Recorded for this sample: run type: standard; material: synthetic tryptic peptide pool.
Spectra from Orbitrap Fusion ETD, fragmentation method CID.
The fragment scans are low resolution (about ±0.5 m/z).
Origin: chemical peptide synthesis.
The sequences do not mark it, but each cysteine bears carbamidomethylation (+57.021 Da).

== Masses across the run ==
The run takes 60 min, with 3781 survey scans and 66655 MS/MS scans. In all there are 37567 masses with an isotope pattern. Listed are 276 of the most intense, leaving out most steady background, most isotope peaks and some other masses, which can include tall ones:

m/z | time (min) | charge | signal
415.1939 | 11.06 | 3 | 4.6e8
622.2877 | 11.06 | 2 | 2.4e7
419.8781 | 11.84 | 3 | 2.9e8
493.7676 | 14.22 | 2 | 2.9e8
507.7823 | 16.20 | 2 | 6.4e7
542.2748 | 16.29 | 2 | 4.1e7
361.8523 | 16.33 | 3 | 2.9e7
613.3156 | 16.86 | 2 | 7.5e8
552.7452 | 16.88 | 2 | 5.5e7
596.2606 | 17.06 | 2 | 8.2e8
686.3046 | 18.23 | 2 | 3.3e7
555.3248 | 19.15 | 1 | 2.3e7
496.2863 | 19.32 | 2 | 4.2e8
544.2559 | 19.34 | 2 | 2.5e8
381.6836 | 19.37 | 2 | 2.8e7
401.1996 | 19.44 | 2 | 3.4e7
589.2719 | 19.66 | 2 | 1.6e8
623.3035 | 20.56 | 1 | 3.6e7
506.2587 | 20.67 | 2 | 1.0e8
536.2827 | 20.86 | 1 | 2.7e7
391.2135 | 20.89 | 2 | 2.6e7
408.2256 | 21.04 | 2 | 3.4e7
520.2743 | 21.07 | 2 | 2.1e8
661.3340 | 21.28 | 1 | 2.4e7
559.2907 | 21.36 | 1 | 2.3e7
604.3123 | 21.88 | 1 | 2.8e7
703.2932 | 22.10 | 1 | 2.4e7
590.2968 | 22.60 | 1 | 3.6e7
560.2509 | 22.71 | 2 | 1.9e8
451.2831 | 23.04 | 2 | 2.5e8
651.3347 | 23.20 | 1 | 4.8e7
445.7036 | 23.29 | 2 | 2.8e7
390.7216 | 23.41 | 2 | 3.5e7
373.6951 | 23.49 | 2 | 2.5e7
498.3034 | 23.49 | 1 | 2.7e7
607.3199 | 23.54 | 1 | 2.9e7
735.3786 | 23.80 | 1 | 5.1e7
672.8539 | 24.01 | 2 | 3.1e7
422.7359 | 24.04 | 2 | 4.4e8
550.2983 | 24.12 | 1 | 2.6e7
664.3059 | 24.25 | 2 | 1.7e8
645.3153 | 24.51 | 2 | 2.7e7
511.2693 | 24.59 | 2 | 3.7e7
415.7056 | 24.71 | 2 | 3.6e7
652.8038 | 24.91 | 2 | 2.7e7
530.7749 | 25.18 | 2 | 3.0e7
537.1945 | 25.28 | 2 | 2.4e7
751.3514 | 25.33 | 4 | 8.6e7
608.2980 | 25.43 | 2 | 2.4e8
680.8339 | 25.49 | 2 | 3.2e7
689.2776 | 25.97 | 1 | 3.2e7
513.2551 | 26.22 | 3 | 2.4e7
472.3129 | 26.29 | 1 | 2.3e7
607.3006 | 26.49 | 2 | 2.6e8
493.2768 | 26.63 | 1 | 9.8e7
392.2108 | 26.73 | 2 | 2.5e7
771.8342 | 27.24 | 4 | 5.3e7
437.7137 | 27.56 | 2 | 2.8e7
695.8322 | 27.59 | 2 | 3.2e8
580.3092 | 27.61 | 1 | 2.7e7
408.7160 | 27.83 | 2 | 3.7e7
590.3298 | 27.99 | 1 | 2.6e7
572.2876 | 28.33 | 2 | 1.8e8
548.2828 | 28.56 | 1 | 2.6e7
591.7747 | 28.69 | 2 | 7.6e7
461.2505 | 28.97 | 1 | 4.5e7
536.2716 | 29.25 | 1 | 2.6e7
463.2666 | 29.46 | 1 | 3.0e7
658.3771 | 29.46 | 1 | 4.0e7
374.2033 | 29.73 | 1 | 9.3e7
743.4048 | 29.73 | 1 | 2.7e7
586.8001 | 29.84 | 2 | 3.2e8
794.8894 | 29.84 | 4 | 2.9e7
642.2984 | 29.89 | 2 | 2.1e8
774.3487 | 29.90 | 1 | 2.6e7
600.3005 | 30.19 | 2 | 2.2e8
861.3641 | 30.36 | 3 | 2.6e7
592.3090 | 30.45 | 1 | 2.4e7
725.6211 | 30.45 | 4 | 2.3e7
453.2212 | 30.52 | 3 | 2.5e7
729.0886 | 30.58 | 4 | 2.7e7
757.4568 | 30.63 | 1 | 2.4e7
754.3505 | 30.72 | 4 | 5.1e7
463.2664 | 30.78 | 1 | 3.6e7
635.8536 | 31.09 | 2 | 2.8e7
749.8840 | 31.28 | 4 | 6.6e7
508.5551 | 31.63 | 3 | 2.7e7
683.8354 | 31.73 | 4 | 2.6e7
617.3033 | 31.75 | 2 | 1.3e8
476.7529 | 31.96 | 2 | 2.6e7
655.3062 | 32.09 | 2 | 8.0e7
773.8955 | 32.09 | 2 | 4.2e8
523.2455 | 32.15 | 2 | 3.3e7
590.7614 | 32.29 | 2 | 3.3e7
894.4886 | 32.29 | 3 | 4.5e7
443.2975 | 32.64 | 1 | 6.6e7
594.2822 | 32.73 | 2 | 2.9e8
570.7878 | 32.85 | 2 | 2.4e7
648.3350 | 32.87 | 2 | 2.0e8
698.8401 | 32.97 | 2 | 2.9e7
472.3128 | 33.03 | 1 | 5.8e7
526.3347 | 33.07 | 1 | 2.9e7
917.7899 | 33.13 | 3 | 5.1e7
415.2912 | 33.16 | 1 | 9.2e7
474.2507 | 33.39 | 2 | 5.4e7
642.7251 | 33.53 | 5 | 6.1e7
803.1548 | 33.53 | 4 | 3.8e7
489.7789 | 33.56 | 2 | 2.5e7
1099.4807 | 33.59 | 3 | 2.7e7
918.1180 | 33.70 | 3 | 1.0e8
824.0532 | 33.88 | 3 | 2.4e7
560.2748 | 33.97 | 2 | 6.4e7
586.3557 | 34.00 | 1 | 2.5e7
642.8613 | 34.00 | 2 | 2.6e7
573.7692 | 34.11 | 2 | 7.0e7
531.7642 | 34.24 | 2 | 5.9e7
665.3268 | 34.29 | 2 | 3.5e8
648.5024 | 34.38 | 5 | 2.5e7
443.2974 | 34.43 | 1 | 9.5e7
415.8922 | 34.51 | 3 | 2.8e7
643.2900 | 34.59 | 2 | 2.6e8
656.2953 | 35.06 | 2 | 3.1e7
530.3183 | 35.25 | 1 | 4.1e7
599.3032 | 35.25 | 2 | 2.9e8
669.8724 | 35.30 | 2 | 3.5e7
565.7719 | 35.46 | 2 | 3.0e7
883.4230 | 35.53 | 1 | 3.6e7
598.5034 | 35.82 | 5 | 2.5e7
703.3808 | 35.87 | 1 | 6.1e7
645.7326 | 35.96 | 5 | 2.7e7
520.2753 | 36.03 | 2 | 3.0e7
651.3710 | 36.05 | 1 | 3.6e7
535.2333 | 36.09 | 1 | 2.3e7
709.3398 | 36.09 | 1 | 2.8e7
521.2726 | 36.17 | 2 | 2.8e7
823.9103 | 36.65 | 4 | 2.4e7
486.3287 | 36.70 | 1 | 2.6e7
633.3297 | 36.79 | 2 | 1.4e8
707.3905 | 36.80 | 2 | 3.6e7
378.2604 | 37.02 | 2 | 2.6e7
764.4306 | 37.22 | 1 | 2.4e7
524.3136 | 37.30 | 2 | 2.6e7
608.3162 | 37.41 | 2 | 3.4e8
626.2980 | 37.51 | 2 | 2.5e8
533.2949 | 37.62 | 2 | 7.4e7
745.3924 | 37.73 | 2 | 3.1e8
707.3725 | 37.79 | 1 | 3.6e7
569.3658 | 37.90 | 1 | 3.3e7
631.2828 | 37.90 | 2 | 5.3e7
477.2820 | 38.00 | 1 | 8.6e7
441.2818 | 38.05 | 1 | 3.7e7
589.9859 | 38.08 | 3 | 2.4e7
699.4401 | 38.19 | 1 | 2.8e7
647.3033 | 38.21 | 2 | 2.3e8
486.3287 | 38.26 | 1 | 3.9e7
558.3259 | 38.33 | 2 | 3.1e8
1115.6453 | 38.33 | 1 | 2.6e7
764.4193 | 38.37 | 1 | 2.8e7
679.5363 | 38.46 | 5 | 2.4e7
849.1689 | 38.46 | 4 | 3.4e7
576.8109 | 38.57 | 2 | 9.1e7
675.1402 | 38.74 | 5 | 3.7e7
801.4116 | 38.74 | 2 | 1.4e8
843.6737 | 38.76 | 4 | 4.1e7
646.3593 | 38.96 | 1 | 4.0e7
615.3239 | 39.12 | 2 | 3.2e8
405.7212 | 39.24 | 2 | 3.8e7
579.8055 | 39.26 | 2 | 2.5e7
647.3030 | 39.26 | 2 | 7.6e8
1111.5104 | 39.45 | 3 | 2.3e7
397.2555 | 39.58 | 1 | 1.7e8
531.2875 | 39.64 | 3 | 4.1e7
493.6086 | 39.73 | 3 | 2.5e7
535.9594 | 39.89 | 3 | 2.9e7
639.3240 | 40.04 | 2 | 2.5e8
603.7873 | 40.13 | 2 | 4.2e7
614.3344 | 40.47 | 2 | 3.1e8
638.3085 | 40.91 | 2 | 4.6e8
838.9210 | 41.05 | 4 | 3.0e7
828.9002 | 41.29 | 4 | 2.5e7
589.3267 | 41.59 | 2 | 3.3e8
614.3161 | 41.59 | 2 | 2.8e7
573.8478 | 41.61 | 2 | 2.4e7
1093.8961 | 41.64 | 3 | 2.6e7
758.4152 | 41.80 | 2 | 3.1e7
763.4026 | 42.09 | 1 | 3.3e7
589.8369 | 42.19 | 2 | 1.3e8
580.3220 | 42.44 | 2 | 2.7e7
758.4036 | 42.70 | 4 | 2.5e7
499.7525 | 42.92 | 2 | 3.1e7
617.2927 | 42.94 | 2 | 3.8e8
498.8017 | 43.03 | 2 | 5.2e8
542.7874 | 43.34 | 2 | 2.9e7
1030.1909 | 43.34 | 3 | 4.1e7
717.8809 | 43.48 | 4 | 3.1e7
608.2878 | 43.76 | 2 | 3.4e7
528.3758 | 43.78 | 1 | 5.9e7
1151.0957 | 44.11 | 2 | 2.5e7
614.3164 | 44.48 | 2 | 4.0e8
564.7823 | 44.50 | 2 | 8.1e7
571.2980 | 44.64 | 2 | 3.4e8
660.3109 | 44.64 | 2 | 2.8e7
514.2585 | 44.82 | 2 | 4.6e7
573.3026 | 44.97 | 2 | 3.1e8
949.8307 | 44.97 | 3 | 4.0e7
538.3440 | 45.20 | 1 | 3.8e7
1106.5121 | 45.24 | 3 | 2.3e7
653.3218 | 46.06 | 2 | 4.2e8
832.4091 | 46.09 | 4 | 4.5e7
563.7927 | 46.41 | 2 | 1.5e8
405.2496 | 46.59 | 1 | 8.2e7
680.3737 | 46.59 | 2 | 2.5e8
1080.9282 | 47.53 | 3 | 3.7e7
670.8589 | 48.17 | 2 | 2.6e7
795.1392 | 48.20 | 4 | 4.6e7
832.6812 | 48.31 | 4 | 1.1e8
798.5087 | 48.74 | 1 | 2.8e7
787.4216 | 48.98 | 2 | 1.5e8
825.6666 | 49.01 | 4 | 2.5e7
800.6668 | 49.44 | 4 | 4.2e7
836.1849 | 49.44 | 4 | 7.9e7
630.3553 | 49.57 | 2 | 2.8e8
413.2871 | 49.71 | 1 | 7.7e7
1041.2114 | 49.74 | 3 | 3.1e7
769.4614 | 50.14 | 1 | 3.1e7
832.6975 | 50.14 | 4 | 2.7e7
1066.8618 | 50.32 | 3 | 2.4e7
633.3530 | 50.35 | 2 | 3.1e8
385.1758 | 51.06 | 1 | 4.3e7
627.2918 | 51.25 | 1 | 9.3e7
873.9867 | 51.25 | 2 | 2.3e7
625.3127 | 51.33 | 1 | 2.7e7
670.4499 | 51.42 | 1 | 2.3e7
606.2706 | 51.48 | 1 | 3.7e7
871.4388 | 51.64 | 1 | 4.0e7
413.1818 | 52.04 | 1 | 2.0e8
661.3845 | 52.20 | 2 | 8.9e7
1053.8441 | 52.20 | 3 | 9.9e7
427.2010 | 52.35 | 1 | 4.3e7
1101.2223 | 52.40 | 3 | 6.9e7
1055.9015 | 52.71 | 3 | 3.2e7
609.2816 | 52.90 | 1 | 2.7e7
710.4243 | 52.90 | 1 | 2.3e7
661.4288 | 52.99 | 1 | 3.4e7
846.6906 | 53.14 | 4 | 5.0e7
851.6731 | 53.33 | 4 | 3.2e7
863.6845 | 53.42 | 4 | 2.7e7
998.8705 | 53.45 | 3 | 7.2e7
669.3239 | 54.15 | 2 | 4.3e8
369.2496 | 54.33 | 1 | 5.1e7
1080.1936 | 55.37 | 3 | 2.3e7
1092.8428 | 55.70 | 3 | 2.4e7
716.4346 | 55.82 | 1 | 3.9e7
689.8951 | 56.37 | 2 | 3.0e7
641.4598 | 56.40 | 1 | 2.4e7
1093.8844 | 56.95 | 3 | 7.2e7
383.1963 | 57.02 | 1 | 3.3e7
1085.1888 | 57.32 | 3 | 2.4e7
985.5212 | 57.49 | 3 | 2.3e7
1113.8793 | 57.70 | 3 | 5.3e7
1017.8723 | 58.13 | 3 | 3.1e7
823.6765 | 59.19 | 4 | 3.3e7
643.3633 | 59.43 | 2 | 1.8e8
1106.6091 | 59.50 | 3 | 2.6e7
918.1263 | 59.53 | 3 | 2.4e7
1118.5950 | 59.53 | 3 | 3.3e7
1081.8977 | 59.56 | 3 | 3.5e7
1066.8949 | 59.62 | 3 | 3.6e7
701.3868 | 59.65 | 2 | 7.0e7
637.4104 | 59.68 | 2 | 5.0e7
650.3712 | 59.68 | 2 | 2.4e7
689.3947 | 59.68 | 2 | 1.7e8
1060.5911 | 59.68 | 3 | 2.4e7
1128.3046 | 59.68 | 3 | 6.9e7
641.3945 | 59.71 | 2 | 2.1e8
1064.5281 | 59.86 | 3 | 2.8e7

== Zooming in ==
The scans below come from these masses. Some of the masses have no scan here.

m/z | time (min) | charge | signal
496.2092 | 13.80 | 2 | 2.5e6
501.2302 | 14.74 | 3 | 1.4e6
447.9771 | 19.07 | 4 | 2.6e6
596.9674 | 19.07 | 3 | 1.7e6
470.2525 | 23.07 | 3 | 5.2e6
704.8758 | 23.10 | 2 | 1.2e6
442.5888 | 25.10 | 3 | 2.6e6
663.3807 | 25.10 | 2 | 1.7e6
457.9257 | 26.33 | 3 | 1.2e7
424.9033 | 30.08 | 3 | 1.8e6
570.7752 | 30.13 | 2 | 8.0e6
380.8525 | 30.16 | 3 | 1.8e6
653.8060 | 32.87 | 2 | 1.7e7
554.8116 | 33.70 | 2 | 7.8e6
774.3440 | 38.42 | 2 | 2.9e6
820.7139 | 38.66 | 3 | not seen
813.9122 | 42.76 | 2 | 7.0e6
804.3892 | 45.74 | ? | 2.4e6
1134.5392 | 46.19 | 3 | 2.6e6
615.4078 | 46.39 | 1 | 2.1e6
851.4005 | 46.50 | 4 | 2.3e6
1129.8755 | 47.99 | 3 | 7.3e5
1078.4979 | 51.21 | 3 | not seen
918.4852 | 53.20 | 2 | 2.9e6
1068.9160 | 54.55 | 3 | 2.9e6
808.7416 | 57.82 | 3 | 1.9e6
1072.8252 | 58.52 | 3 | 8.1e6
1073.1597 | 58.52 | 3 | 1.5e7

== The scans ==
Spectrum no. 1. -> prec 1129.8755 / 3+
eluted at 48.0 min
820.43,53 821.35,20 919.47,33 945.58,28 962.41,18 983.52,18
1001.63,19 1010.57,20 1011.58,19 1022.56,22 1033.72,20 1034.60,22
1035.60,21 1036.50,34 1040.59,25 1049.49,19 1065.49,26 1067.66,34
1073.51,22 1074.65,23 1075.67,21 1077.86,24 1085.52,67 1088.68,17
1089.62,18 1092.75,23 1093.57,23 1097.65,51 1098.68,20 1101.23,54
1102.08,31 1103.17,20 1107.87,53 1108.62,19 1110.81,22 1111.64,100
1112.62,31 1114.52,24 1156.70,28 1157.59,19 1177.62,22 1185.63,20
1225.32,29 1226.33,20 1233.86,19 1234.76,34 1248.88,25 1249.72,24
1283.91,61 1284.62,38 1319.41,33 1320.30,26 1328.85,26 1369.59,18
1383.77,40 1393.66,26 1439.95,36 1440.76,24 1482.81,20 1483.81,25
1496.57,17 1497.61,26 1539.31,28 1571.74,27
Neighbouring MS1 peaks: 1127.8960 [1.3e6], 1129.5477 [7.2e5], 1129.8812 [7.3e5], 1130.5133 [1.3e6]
Fragment annotation: 820.43 (y7), 919.47 (y8), 945.58 (y18²⁺), 1496.57 (b11), 1077.86 (b18²⁺), 1177.62 (b20²⁺), 1283.91 (b22²⁺), 1319.41 (b23²⁺), 1439.95 (b25²⁺), 821.35 (y7 M+1)
Proposed peptides:
  THLYFLHYEYEPAADSTDVTLVAQLSMDR with an M+2 precursor: 90%

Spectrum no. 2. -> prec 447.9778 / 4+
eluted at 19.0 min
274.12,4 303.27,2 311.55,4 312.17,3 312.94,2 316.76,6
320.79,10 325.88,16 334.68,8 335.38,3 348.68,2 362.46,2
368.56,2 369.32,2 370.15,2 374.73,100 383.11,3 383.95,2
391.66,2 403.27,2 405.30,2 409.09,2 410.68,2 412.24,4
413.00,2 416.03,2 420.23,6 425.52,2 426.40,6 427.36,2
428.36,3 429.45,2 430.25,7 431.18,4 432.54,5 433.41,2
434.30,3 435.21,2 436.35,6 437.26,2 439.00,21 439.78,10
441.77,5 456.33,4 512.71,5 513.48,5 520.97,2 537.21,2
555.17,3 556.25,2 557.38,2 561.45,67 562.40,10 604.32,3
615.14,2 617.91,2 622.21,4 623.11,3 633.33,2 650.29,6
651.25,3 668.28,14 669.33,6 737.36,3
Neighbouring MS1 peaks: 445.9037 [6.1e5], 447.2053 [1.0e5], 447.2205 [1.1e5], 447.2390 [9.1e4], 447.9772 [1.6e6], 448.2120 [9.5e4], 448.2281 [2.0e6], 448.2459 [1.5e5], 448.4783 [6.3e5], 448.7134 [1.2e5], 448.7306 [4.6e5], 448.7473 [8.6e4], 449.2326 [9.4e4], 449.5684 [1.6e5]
Fragment annotation: 561.45 (y10²⁺), 374.73 (y10³⁺), 555.17 (b5), 668.28 (b6), 325.88 (b6-H2O²⁺), 669.33 (b6 M+1)
Proposed peptides:
  TQHTSLPLSKAPENEH: 99%

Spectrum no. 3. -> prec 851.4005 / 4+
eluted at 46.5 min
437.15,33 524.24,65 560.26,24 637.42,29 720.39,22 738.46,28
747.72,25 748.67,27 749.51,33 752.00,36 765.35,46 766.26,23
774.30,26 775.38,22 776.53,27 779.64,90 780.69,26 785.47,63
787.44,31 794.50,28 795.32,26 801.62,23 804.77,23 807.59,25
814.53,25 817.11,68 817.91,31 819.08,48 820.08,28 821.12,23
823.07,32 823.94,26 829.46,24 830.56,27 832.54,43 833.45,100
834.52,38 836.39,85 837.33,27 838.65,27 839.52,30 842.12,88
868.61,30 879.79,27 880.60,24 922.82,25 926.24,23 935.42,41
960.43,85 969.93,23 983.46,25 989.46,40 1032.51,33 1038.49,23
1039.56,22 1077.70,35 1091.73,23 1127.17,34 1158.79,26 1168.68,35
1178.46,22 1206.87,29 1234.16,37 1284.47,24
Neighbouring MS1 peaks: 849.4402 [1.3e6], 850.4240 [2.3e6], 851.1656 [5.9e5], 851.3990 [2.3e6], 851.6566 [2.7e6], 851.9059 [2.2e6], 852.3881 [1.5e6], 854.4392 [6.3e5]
Fragment annotation: 437.15 (y3), 524.24 (y4), 637.42 (y5), 765.35 (y6), 836.39 (y7), 935.42 (y8), 776.53 (y14²⁺), 868.61 (b14²⁺), 926.24 (b15²⁺), 969.93 (b16²⁺), 1077.70 (b18²⁺), 1127.17 (b19²⁺), 752.00 (b19³⁺), 785.47 (b20³⁺), 1234.16 (b21²⁺), 823.07 (b21³⁺), 989.46 (b26³⁺), 1038.49 (b27³⁺), 1168.68 (b20-H2O²⁺), 960.43 (b25³⁺ or b16-H2O²⁺), 766.26 (y6 M+1), 837.33 (y7 M+1)
Proposed peptides:
  THLYFLHYEYEPAADSTDVTLVAQLSM[Oxidation]DR with an M+1 precursor: 35%

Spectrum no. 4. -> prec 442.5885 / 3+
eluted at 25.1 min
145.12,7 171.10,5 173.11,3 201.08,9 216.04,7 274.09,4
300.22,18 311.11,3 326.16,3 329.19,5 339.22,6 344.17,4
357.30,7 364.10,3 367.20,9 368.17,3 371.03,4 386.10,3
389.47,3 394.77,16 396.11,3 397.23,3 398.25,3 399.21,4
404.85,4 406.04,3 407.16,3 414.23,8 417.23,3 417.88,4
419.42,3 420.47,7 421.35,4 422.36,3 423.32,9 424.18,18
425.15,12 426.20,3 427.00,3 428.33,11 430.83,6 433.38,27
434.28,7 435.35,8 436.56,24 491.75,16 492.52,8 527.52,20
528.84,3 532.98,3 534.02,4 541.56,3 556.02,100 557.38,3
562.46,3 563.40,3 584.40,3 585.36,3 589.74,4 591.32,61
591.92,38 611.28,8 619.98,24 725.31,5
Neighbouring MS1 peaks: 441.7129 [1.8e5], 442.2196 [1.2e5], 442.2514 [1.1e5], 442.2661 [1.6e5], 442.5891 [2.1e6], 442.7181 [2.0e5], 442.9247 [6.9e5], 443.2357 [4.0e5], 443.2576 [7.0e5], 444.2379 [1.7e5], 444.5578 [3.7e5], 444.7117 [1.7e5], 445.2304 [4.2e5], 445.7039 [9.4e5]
Fragment annotation: 357.30 (y3), 428.33 (y4), 584.40 (y6), 435.35 (y8²⁺), 491.75 (y9²⁺), 556.02 (y11²⁺), 591.32 (y12²⁺), 394.77 (y12³⁺), 619.98 (y13²⁺), 145.12 (b2), 344.17 (b5), 326.16 (b5-H2O), 527.52 (y10²⁺ or y5)
Proposed peptides:
  SGAGALERGVAPIK: 99%

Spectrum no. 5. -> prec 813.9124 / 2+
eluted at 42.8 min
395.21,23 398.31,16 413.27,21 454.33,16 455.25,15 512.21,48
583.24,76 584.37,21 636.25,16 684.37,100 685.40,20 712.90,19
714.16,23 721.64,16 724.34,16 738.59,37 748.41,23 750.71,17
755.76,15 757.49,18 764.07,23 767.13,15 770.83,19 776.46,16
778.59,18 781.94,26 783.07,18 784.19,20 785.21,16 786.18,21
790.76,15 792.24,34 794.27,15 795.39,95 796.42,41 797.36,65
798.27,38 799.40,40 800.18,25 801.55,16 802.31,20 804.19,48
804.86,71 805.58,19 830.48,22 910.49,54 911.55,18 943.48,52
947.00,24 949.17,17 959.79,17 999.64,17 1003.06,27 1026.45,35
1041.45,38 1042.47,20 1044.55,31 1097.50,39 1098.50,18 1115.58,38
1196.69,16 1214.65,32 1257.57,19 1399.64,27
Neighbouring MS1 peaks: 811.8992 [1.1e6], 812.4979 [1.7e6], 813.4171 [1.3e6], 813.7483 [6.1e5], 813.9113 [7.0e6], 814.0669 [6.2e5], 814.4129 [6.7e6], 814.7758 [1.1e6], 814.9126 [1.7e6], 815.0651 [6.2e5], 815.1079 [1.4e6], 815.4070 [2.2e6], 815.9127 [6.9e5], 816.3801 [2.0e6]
Fragment annotation: 413.27 (y3), 512.21 (y4), 583.24 (y5), 684.37 (y6), 797.36 (y7), 910.49 (y8), 1041.45 (y9), 1257.57 (y11), 1399.64 (y13), 830.48 (b8), 943.48 (b9), 1044.55 (b10), 1115.58 (b11), 1214.65 (b12), 1196.69 (b12-H2O), 804.86 (parent-H2O²⁺), 584.37 (y5 M+1), 685.40 (y6 M+1), 798.27 (y7 M+1), 911.55 (y8 M+1), 1042.47 (y9 M+1)
Proposed peptides:
  VQAASEMLLTAVQEH: 99%

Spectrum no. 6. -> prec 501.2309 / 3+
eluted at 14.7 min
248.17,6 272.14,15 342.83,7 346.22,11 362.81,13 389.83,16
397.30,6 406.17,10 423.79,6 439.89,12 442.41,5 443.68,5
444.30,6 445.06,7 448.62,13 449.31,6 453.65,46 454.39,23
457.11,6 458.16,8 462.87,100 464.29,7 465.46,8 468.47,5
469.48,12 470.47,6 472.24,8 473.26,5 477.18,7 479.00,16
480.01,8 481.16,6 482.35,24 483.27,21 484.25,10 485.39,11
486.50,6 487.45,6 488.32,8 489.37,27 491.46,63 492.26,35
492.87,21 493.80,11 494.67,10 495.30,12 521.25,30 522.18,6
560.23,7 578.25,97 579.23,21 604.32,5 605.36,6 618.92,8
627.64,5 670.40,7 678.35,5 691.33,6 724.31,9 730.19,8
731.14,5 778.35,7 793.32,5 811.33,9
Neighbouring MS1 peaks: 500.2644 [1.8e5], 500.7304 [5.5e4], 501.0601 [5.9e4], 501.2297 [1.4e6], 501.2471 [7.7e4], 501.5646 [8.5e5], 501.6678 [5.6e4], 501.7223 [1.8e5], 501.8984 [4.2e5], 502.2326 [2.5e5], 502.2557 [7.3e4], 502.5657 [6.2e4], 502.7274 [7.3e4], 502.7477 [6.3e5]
Fragment annotation: 248.17 (y2), 464.29 (y4), 521.25 (y5), 578.25 (y6), 691.33 (y7), 778.35 (y8), 389.83 (y8²⁺), 454.39 (y9²⁺), 448.62 (y13³⁺), 724.31 (b7), 362.81 (b7²⁺), 811.33 (b8), 406.17 (b8²⁺), 462.87 (b9²⁺), 491.46 (b10²⁺), 678.35 (b14²⁺), 482.35 (b10-H2O²⁺), 618.92 (b13-H2O²⁺), 346.22 (y7²⁺ or y3-NH3), 495.30 (parent-H2O³⁺), 522.18 (y5 M+1), 579.23 (y6 M+1)
Proposed peptides:
  SAHSDPESLGGTDTK: 99%

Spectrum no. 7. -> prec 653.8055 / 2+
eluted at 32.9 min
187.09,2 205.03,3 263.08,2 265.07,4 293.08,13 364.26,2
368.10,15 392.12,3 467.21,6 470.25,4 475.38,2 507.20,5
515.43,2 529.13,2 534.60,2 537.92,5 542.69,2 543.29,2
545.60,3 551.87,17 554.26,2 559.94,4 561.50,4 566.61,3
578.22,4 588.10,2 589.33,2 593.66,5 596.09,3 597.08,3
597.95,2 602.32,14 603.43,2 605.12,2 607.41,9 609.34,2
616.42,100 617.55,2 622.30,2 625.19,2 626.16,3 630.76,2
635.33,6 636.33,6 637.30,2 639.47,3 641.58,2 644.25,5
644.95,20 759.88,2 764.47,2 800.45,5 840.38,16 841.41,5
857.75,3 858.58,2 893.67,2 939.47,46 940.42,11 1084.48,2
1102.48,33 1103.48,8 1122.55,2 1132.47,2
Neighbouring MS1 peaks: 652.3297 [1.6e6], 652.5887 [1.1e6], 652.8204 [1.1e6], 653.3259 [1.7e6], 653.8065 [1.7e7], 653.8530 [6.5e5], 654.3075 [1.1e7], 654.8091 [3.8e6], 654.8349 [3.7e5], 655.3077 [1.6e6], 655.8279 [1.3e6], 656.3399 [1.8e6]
Fragment annotation: 205.03 (y2), 368.10 (y3), 467.21 (y4), 596.09 (y5), 800.45 (y7), 507.20 (b6), 840.38 (b9), 939.47 (b10), 1102.48 (b11), 551.87 (b11²⁺), 616.42 (b12²⁺), 187.09 (y2-H2O), 578.22 (y5-H2O), 635.33 (y6-H2O), 636.33 (b7-H2O), 607.41 (b12-H2O²⁺), 644.95 (parent-H2O²⁺), 637.30 (b7-H2O M+1), 841.41 (b9 M+1), 940.42 (b10 M+1), 1103.48 (b11 M+1)
Proposed peptides:
  ALGHGAFGEVYEG: 99%

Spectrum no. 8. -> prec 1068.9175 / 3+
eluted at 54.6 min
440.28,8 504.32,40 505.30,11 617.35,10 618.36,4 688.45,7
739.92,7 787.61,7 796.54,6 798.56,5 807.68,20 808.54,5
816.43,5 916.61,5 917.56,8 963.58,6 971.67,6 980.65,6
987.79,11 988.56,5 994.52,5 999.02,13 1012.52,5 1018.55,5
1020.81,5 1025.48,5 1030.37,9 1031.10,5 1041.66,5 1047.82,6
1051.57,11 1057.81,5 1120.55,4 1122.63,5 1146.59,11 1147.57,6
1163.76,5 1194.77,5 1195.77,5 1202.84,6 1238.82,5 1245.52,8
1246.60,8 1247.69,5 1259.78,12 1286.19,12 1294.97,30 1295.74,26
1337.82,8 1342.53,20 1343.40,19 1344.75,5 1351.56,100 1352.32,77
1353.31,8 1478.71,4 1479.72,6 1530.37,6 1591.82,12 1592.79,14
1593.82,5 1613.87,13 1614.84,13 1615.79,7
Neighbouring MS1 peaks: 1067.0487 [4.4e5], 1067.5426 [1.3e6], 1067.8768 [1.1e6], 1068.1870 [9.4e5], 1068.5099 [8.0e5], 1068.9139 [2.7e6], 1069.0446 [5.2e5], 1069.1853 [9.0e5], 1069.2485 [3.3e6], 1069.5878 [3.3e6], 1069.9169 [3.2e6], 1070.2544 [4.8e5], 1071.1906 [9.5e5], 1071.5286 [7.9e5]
Fragment annotation: 504.32 (y4), 617.35 (y5), 688.45 (y6), 916.61 (y8), 1146.59 (y10), 1245.52 (y11), 999.02 (y27³⁺), 1478.71 (b13), 739.92 (b13²⁺), 980.65 (b18²⁺), 1030.37 (b19²⁺), 1202.84 (b22²⁺), 1294.97 (b24²⁺), 1351.56 (b25²⁺), 1342.53 (y24²⁺ or b25-H2O²⁺), 505.30 (y4 M+1), 618.36 (y5 M+1), 1147.57 (y10 M+1)
Proposed peptides:
  LPHSSVLTWNTEIPGITLVTEDIALPLM[Oxidation]K: 90%

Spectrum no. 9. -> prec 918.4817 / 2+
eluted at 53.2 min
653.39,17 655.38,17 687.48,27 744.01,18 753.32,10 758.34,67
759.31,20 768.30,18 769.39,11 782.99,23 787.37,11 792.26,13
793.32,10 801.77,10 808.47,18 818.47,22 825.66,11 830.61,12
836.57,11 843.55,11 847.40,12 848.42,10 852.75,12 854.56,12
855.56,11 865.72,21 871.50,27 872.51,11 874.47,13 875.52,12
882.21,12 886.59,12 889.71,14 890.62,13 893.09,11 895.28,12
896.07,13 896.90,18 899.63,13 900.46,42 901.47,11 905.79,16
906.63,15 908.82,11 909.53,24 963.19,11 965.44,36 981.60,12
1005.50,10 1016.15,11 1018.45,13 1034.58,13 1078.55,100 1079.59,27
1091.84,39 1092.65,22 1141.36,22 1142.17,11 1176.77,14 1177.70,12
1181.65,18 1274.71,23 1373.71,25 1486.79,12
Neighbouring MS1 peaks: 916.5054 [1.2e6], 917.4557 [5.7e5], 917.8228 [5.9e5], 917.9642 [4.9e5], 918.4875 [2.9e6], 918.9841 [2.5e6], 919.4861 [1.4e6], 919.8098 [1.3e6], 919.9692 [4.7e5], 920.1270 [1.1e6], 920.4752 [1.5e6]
Fragment annotation: 758.34 (y7), 871.50 (y8), 1018.45 (y9), 1181.65 (y10), 655.38 (b5), 818.47 (b6), 965.44 (b7), 1078.55 (b8), 1274.71 (b10), 1373.71 (b11), 1486.79 (b12), 909.53 (parent-H2O²⁺), 759.31 (y7 M+1), 872.51 (y8 M+1), 1079.59 (b8 M+1)
Proposed peptides:
  RQQELYFLPVVIEDS: 99%

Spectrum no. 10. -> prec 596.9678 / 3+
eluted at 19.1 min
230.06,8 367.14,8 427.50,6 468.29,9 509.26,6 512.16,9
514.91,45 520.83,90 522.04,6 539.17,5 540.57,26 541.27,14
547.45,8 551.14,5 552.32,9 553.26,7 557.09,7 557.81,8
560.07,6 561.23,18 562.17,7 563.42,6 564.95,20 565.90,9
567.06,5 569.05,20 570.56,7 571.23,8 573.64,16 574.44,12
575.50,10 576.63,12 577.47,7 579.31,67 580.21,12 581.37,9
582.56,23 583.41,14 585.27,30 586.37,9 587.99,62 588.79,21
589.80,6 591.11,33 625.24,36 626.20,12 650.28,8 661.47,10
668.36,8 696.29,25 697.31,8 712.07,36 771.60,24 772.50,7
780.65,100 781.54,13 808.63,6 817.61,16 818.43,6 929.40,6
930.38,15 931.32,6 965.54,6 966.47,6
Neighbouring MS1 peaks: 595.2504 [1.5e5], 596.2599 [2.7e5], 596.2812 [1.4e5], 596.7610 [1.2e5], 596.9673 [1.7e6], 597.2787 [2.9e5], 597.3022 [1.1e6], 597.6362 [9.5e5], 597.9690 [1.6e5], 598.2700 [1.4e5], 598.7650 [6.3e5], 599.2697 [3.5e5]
Fragment annotation: 625.24 (y5), 696.29 (y6), 561.23 (y10²⁺), 661.47 (y12²⁺), 712.07 (y13²⁺), 780.65 (y14²⁺), 520.83 (y14³⁺), 230.06 (b2), 367.14 (b3), 468.29 (b4), 668.36 (b6), 965.54 (b9), 547.45 (b10²⁺), 817.61 (b15²⁺), 650.28 (b6-H2O), 591.11 (parent-H2O³⁺), 626.20 (y5 M+1), 697.31 (y6 M+1)
Proposed peptides:
  TQHTSLPLSKAPENEH: 99%

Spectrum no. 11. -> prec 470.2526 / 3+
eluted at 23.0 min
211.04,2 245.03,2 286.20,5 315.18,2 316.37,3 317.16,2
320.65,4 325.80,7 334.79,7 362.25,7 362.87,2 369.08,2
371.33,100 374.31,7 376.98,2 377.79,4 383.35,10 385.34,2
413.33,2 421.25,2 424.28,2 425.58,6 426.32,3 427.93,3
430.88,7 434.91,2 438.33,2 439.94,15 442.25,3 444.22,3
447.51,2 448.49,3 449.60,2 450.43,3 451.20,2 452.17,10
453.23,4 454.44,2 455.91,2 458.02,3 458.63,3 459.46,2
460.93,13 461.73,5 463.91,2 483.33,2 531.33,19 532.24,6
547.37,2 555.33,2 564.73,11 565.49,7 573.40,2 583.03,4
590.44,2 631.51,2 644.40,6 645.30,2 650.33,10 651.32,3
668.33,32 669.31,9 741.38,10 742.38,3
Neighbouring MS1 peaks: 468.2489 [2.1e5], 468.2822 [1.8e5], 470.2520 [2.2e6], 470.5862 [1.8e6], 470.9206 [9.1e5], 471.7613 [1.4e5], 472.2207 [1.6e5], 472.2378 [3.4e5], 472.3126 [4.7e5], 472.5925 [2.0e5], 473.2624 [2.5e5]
Fragment annotation: 444.22 (y4), 531.33 (y5), 644.40 (y6), 741.38 (y7), 371.33 (y7²⁺), 427.93 (y8²⁺), 668.33 (b6), 334.79 (b6²⁺), 383.35 (b7²⁺), 439.94 (b8²⁺), 583.03 (b11²⁺), 426.32 (y4-H2O), 650.33 (b6-H2O), 532.24 (y5 M+1), 645.30 (y6 M+1), 669.31 (b6 M+1), 742.38 (y7 M+1)
Proposed peptides:
  TQHTSLPLSKAPE: 99%

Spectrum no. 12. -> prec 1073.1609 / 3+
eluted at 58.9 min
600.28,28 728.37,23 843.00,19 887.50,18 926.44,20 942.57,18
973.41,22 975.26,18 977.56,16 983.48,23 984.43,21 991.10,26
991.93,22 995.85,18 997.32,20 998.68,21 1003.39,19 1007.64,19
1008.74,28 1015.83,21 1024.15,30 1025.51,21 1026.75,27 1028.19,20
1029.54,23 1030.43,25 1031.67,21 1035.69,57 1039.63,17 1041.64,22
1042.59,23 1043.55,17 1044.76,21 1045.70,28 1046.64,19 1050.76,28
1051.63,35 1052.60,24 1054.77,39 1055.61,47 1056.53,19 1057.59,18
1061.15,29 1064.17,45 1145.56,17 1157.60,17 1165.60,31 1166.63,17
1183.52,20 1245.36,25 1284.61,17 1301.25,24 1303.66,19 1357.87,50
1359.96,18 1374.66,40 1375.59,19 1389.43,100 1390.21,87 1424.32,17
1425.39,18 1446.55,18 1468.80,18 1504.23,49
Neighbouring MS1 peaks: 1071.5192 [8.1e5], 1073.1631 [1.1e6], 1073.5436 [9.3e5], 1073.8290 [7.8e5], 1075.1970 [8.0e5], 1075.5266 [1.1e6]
Fragment annotation: nothing assigned
Proposed peptides: no confident match

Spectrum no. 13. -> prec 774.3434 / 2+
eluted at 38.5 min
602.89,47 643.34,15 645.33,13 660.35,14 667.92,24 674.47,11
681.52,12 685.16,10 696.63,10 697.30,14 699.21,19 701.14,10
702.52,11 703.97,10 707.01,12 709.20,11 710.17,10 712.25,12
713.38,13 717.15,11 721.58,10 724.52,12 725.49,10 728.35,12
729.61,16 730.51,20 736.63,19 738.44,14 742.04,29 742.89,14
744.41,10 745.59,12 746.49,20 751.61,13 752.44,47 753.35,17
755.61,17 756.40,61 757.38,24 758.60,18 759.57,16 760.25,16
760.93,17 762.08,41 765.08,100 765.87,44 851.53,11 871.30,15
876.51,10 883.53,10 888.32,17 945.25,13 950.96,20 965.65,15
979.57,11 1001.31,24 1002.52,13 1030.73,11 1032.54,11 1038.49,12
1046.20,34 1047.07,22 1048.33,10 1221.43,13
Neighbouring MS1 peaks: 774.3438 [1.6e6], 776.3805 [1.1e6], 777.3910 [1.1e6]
Fragment annotation: 645.33 (y5), 760.25 (y6), 888.32 (y7), 1001.31 (y8), 1221.43 (y10), 660.35 (b6), 1032.54 (b9), 643.34 (b6-NH3), 765.08 (parent-H2O²⁺)
Proposed peptides:
  VNLGYLQDEMNDH: 99%

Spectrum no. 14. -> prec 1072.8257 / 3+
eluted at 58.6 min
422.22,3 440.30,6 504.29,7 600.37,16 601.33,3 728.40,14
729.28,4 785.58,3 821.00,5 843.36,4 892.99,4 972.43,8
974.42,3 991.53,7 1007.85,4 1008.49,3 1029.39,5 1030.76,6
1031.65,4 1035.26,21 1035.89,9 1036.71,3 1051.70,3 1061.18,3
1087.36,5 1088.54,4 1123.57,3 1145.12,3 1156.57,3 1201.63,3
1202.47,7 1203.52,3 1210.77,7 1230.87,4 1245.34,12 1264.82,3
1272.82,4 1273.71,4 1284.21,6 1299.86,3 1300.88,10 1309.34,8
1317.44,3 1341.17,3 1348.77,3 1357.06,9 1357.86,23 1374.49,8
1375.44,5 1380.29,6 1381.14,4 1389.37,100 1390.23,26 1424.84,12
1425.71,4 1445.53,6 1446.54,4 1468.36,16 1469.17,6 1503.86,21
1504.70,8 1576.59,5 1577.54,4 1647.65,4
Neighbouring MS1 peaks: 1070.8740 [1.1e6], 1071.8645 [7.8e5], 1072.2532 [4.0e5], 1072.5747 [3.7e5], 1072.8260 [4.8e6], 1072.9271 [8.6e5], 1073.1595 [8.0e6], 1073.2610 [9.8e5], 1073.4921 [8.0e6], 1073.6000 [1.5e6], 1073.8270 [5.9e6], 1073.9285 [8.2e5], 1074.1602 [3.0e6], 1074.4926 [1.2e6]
Fragment annotation: 600.37 (y5), 728.40 (y7), 843.36 (y8), 972.43 (y9), 1087.36 (y10), 1202.47 (y11), 1317.44 (y12), 1374.49 (y13), 1445.53 (y14), 1576.59 (y15), 1647.65 (y16), 892.99 (y17²⁺), 974.42 (y18²⁺), 1145.12 (y21²⁺), 1284.21 (y23²⁺), 1389.37 (y25²⁺), 1424.84 (y26²⁺), 1468.36 (y27²⁺), 1503.86 (y28²⁺), 1035.26 (y29³⁺), 440.30 (b5), 1156.57 (b11), 785.58 (b14²⁺), 821.00 (b15²⁺), 1245.34 (b23²⁺), 1273.71 (b24²⁺), 1309.34 (b25²⁺), 1357.86 (b26²⁺), 601.33 (y5 M+1), 729.28 (y7 M+1), 1203.52 (y11 M+1), 1375.44 (y13 M+1), 1446.54 (y14 M+1), 1577.54 (y15 M+1)
Proposed peptides:
  LPASAPLFMLDLYHAMAGDDDEDGAPAEQR: 99%

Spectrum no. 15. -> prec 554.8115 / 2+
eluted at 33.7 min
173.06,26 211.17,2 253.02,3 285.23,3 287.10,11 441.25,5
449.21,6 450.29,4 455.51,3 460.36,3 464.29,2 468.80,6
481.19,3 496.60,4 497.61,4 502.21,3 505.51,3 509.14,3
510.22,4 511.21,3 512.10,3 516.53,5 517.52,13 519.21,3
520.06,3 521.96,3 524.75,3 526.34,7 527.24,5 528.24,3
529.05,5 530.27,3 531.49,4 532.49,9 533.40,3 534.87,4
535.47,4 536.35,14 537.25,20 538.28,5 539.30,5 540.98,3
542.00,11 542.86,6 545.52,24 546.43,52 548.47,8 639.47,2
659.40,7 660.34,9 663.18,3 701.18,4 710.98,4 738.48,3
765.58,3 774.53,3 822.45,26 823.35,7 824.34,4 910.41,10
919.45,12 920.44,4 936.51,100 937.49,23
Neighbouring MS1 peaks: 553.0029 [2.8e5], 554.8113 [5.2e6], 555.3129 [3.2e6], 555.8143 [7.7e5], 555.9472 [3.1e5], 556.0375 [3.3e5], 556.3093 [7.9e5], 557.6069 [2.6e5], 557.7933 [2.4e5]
Fragment annotation: 173.06 (y2), 287.10 (y3), 660.34 (y6), 910.41 (y8), 449.21 (b4), 659.40 (b6), 822.45 (b7), 936.51 (b8), 517.52 (b9²⁺), 919.45 (b8-NH3), 823.35 (b7 M+1), 920.44 (b8-NH3 M+1), 937.49 (b8 M+1)
Proposed peptides:
  VVLHPLYNPG: 99%

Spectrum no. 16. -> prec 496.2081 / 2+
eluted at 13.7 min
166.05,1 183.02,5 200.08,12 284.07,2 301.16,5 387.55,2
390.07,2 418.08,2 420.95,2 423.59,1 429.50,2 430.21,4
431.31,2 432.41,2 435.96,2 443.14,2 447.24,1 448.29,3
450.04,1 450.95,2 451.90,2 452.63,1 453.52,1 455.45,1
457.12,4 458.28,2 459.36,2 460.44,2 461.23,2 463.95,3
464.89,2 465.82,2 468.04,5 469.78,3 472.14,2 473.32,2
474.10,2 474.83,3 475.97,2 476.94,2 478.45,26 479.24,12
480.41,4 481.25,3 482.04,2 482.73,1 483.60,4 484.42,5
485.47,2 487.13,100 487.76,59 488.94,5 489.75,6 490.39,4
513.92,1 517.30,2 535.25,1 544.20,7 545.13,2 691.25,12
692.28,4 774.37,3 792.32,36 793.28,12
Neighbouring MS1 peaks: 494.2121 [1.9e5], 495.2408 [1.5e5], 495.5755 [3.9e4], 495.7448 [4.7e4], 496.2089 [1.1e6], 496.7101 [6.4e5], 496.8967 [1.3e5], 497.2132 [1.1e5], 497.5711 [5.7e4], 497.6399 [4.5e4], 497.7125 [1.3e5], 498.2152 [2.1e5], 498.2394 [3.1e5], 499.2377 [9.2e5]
Fragment annotation: 457.12 (y4), 544.20 (y5), 691.25 (y6), 792.32 (y7), 200.08 (b2), 301.16 (b3), 448.29 (b4), 774.37 (y7-H2O), 183.02 (b2-NH3), 430.21 (b4-H2O), 487.13 (parent-H2O²⁺), 545.13 (y5 M+1), 692.28 (y6 M+1), 793.28 (y7 M+1)
Proposed peptides:
  AQTFSGHED: 99%

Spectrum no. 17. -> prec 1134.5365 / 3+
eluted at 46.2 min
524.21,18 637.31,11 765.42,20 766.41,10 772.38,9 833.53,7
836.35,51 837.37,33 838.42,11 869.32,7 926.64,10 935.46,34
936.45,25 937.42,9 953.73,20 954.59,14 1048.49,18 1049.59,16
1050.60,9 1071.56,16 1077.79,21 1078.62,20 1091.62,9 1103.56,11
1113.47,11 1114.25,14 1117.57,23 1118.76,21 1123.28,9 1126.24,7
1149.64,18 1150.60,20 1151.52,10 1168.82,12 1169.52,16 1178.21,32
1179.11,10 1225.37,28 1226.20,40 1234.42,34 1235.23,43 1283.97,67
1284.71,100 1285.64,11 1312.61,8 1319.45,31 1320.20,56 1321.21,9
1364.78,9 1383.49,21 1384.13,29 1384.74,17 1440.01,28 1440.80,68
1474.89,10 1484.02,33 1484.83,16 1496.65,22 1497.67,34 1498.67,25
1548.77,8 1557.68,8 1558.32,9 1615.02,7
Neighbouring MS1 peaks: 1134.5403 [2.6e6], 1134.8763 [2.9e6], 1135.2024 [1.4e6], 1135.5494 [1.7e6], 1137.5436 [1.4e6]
Fragment annotation: 524.21 (y4), 637.31 (y5), 765.42 (y6), 836.35 (y7), 935.46 (y8), 1048.49 (y9), 1149.64 (y10), 869.32 (y16²⁺), 953.73 (y18²⁺), 1496.65 (b11), 1077.79 (b18²⁺), 1234.42 (b21²⁺), 1283.97 (b22²⁺), 1319.45 (b23²⁺), 1383.49 (b24²⁺), 1440.01 (b25²⁺), 766.41 (y6 M+1), 837.37 (y7 M+1), 936.45 (y8 M+1)
Proposed peptides:
  THLYFLHYEYEPAADSTDVTLVAQLSM[Oxidation]DR: 90%

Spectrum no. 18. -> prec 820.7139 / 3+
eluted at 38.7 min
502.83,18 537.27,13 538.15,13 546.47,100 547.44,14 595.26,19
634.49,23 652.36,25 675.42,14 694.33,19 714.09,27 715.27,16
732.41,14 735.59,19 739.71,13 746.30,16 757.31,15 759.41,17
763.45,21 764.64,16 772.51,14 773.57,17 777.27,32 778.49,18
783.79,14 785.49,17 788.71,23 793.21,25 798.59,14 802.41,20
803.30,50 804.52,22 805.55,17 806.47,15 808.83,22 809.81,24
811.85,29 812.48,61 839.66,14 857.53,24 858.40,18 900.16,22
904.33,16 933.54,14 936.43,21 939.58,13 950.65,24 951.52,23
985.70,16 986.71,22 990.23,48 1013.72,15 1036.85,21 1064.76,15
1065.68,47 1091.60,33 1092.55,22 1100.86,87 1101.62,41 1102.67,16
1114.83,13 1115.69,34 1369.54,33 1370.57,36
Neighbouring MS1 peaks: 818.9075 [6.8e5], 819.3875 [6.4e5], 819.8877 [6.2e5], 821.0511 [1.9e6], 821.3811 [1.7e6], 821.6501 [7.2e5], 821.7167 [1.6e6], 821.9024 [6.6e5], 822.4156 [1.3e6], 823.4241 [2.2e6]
Fragment annotation: 595.26 (y5), 694.33 (y6), 857.53 (y7), 1091.60 (y9), 546.47 (y9²⁺), 714.09 (y12²⁺), 763.45 (y13²⁺), 900.16 (y15²⁺), 950.65 (y16²⁺), 1036.85 (y18²⁺), 1100.86 (y20²⁺), 788.71 (y21³⁺), 1369.54 (b13), 802.41 (b15²⁺), 933.54 (b17²⁺), 1092.55 (y9 M+1)
Proposed peptides:
  PYAGTATCLVYGDPHYVTFDGR: 99%

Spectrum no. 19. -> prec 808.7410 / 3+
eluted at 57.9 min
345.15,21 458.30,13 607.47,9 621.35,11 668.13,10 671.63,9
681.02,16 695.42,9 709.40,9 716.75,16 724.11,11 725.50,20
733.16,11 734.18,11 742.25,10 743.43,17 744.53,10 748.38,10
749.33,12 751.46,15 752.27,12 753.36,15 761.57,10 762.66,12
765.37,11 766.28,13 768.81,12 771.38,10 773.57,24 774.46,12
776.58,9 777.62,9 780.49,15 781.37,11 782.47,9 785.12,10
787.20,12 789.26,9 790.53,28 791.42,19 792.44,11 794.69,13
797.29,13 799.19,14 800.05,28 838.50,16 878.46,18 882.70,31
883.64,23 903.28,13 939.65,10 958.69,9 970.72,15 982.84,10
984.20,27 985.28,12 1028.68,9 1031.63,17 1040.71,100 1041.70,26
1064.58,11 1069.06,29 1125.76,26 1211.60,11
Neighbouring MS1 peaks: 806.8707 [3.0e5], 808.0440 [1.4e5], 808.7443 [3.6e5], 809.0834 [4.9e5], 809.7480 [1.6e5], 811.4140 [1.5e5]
Fragment annotation: 345.15 (y3), 458.30 (y4), 621.35 (y5), 749.33 (y6), 878.46 (y7), 1064.58 (y8), 1211.60 (y9), 785.12 (y12²⁺), 607.47 (b12²⁺), 681.02 (b13²⁺), 984.20 (b17²⁺), 1040.71 (b18²⁺), 1069.06 (b19²⁺), 838.50 (b15²⁺ or b9-H2O), 1125.76 (b20²⁺ or y19-H2O²⁺)
Proposed peptides:
  GVHAYPSGSPFLFWEQYLGLR: 99%

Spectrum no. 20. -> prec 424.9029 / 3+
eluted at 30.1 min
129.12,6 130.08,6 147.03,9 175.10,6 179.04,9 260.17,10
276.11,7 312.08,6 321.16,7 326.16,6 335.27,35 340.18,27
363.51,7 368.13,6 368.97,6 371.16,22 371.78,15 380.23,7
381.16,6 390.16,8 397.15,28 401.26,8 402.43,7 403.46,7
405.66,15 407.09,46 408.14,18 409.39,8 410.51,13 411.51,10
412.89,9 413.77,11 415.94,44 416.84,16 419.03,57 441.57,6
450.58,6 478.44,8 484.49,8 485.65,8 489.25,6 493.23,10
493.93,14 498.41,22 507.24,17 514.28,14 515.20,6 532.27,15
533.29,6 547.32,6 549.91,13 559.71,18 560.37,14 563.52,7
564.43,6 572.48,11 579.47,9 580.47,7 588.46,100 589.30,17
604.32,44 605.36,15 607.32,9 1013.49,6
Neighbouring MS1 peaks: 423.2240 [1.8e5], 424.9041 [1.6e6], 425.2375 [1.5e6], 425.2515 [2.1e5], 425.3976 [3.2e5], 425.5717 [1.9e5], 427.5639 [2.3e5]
Fragment annotation: 147.03 (y1), 260.17 (y2), 547.32 (y5), 604.32 (y6), 371.16 (y7²⁺), 478.44 (y9²⁺), 559.71 (y10²⁺), 588.46 (y11²⁺), 532.27 (b5), 335.27 (b6²⁺), 407.09 (b8²⁺), 1013.49 (b10), 507.24 (b10²⁺), 129.12 (y1-H2O), 130.08 (y1-NH3), 579.47 (y11-H2O²⁺), 401.26 (b4-H2O), 514.28 (b5-H2O), 326.16 (b6-H2O²⁺), 498.41 (b10-H2O²⁺), 515.20 (b5-H2O M+1), 533.29 (b5 M+1), 605.36 (y6 M+1)
Proposed peptides:
  PGYTLHGSSLLK: 99%

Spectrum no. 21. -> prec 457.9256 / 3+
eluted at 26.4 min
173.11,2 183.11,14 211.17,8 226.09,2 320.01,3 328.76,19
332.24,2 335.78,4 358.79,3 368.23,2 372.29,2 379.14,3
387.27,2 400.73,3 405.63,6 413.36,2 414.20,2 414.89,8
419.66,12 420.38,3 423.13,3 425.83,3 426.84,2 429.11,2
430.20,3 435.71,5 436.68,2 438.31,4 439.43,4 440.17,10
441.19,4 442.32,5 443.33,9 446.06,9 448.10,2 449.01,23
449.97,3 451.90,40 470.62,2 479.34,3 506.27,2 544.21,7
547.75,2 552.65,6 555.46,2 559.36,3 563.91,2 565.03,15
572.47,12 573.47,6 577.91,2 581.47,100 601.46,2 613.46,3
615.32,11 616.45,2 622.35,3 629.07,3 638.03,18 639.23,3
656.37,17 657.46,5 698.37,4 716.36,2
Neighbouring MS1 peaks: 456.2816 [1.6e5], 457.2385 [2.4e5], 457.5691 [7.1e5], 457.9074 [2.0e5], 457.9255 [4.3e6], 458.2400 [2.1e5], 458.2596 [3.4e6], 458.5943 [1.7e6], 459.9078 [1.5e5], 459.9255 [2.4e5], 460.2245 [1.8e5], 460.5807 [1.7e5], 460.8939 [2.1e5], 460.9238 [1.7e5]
Fragment annotation: 332.24 (y3), 559.36 (y5), 656.37 (y6), 328.76 (y6²⁺), 414.89 (y8²⁺), 581.47 (y11²⁺), 638.03 (y12²⁺), 211.17 (b2), 544.21 (b5), 615.32 (b6), 716.36 (b7), 572.47 (y11-H2O²⁺), 183.11 (a2), 451.90 (parent-H2O³⁺), 616.45 (b6 M+1), 657.46 (y6 M+1)
Proposed peptides:
  PIGFEATPVKANK: 99%

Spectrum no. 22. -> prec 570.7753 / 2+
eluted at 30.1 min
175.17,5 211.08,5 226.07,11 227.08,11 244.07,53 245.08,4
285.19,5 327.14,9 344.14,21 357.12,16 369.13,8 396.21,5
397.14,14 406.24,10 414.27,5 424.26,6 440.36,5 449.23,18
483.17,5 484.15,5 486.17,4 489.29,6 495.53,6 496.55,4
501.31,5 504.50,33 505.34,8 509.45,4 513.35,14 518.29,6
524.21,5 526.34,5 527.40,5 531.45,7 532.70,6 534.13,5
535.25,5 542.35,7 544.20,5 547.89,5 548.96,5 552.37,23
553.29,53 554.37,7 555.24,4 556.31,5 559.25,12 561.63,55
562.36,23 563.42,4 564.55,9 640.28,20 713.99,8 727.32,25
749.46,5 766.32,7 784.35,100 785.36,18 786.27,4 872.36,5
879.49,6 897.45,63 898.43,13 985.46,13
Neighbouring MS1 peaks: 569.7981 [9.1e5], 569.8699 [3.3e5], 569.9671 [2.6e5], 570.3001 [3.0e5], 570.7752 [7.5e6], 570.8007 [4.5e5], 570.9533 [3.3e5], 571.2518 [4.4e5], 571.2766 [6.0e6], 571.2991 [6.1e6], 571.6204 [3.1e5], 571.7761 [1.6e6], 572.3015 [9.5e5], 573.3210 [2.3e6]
Fragment annotation: 406.24 (y3), 553.29 (y4), 640.28 (y5), 727.32 (y6), 784.35 (y7), 897.45 (y8), 449.23 (y8²⁺), 513.35 (y9²⁺), 244.07 (b2), 357.12 (b3), 414.27 (b4), 501.31 (b5), 872.36 (b8), 985.46 (b9), 535.25 (y4-H2O), 766.32 (y7-H2O), 879.49 (y8-H2O), 226.07 (b2-H2O), 227.08 (b2-NH3), 396.21 (b4-H2O), 397.14 (b4-NH3), 483.17 (b5-H2O), 561.63 (parent-H2O²⁺), 554.37 (y4 M+1), 785.36 (y7 M+1), 898.43 (y8 M+1)
Proposed peptides:
  DQLGSSFHLH: 99%

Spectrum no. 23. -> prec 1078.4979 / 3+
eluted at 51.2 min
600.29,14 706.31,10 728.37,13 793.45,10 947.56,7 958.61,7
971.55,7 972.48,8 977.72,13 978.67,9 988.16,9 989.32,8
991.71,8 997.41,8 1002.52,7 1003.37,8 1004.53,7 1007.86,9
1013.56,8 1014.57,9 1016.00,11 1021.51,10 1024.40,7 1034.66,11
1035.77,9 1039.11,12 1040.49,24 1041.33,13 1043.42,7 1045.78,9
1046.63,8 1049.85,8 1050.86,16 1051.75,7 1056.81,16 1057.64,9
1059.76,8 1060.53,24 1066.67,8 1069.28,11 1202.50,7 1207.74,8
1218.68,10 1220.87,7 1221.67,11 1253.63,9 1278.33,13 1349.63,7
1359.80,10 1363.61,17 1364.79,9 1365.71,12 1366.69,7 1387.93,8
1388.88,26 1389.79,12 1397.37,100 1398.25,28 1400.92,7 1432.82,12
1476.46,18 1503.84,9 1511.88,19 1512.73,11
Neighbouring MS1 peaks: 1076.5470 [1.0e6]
Fragment annotation: 600.29 (y5), 728.37 (y7), 972.48 (y9), 1202.50 (y11), 1039.11 (y19²⁺), 1218.68 (y22²⁺), 1397.37 (y25²⁺), 1476.46 (y27²⁺), 1511.88 (y28²⁺), 958.61 (b18²⁺), 1016.00 (b19²⁺), 1365.71 (b26²⁺), 1013.56 (a10), 1432.82 (b13 or y26²⁺)
Proposed peptides:
  LPASAPLFMLDLYHAM[Oxidation]AGDDDEDGAPAEQR with an M+1 precursor: 45%
  LPASAPLFM[Oxidation]LDLYHAMAGDDDEDGAPAEQR with an M+1 precursor: 40%

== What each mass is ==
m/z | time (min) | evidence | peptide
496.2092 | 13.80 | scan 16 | AQTFSGHED
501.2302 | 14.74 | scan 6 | SAHSDPESLGGTDTK
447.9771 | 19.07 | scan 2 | TQHTSLPLSKAPENEH
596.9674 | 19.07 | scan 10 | TQHTSLPLSKAPENEH
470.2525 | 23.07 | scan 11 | TQHTSLPLSKAPE
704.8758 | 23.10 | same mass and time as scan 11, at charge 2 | TQHTSLPLSKAPE
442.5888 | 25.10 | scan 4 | SGAGALERGVAPIK
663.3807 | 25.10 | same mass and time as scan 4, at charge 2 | SGAGALERGVAPIK
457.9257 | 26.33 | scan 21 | PIGFEATPVKANK
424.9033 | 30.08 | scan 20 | PGYTLHGSSLLK
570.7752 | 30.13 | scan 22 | DQLGSSFHLH
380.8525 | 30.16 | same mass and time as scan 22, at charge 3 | DQLGSSFHLH
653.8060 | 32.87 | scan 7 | ALGHGAFGEVYEG
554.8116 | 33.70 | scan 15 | VVLHPLYNPG
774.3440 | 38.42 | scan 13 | VNLGYLQDEMNDH
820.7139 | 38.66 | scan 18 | PYAGTATCLVYGDPHYVTFDGR
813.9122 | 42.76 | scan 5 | VQAASEMLLTAVQEH
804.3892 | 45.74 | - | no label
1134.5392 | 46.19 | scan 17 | THLYFLHYEYEPAADSTDVTLVAQLSM[Oxidation]DR
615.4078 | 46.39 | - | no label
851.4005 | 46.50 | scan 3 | THLYFLHYEYEPAADSTDVTLVAQLSM[Oxidation]DR with an M+1 precursor (only a guess)
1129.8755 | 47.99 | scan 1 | THLYFLHYEYEPAADSTDVTLVAQLSMDR with an M+2 precursor
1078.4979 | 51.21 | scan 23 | LPASAPLFMLDLYHAM[Oxidation]AGDDDEDGAPAEQR with an M+1 precursor (site uncertain)
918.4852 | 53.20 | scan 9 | RQQELYFLPVVIEDS
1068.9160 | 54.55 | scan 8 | LPHSSVLTWNTEIPGITLVTEDIALPLM[Oxidation]K
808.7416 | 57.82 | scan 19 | GVHAYPSGSPFLFWEQYLGLR
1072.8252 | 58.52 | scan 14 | LPASAPLFMLDLYHAMAGDDDEDGAPAEQR
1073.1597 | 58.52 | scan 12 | no label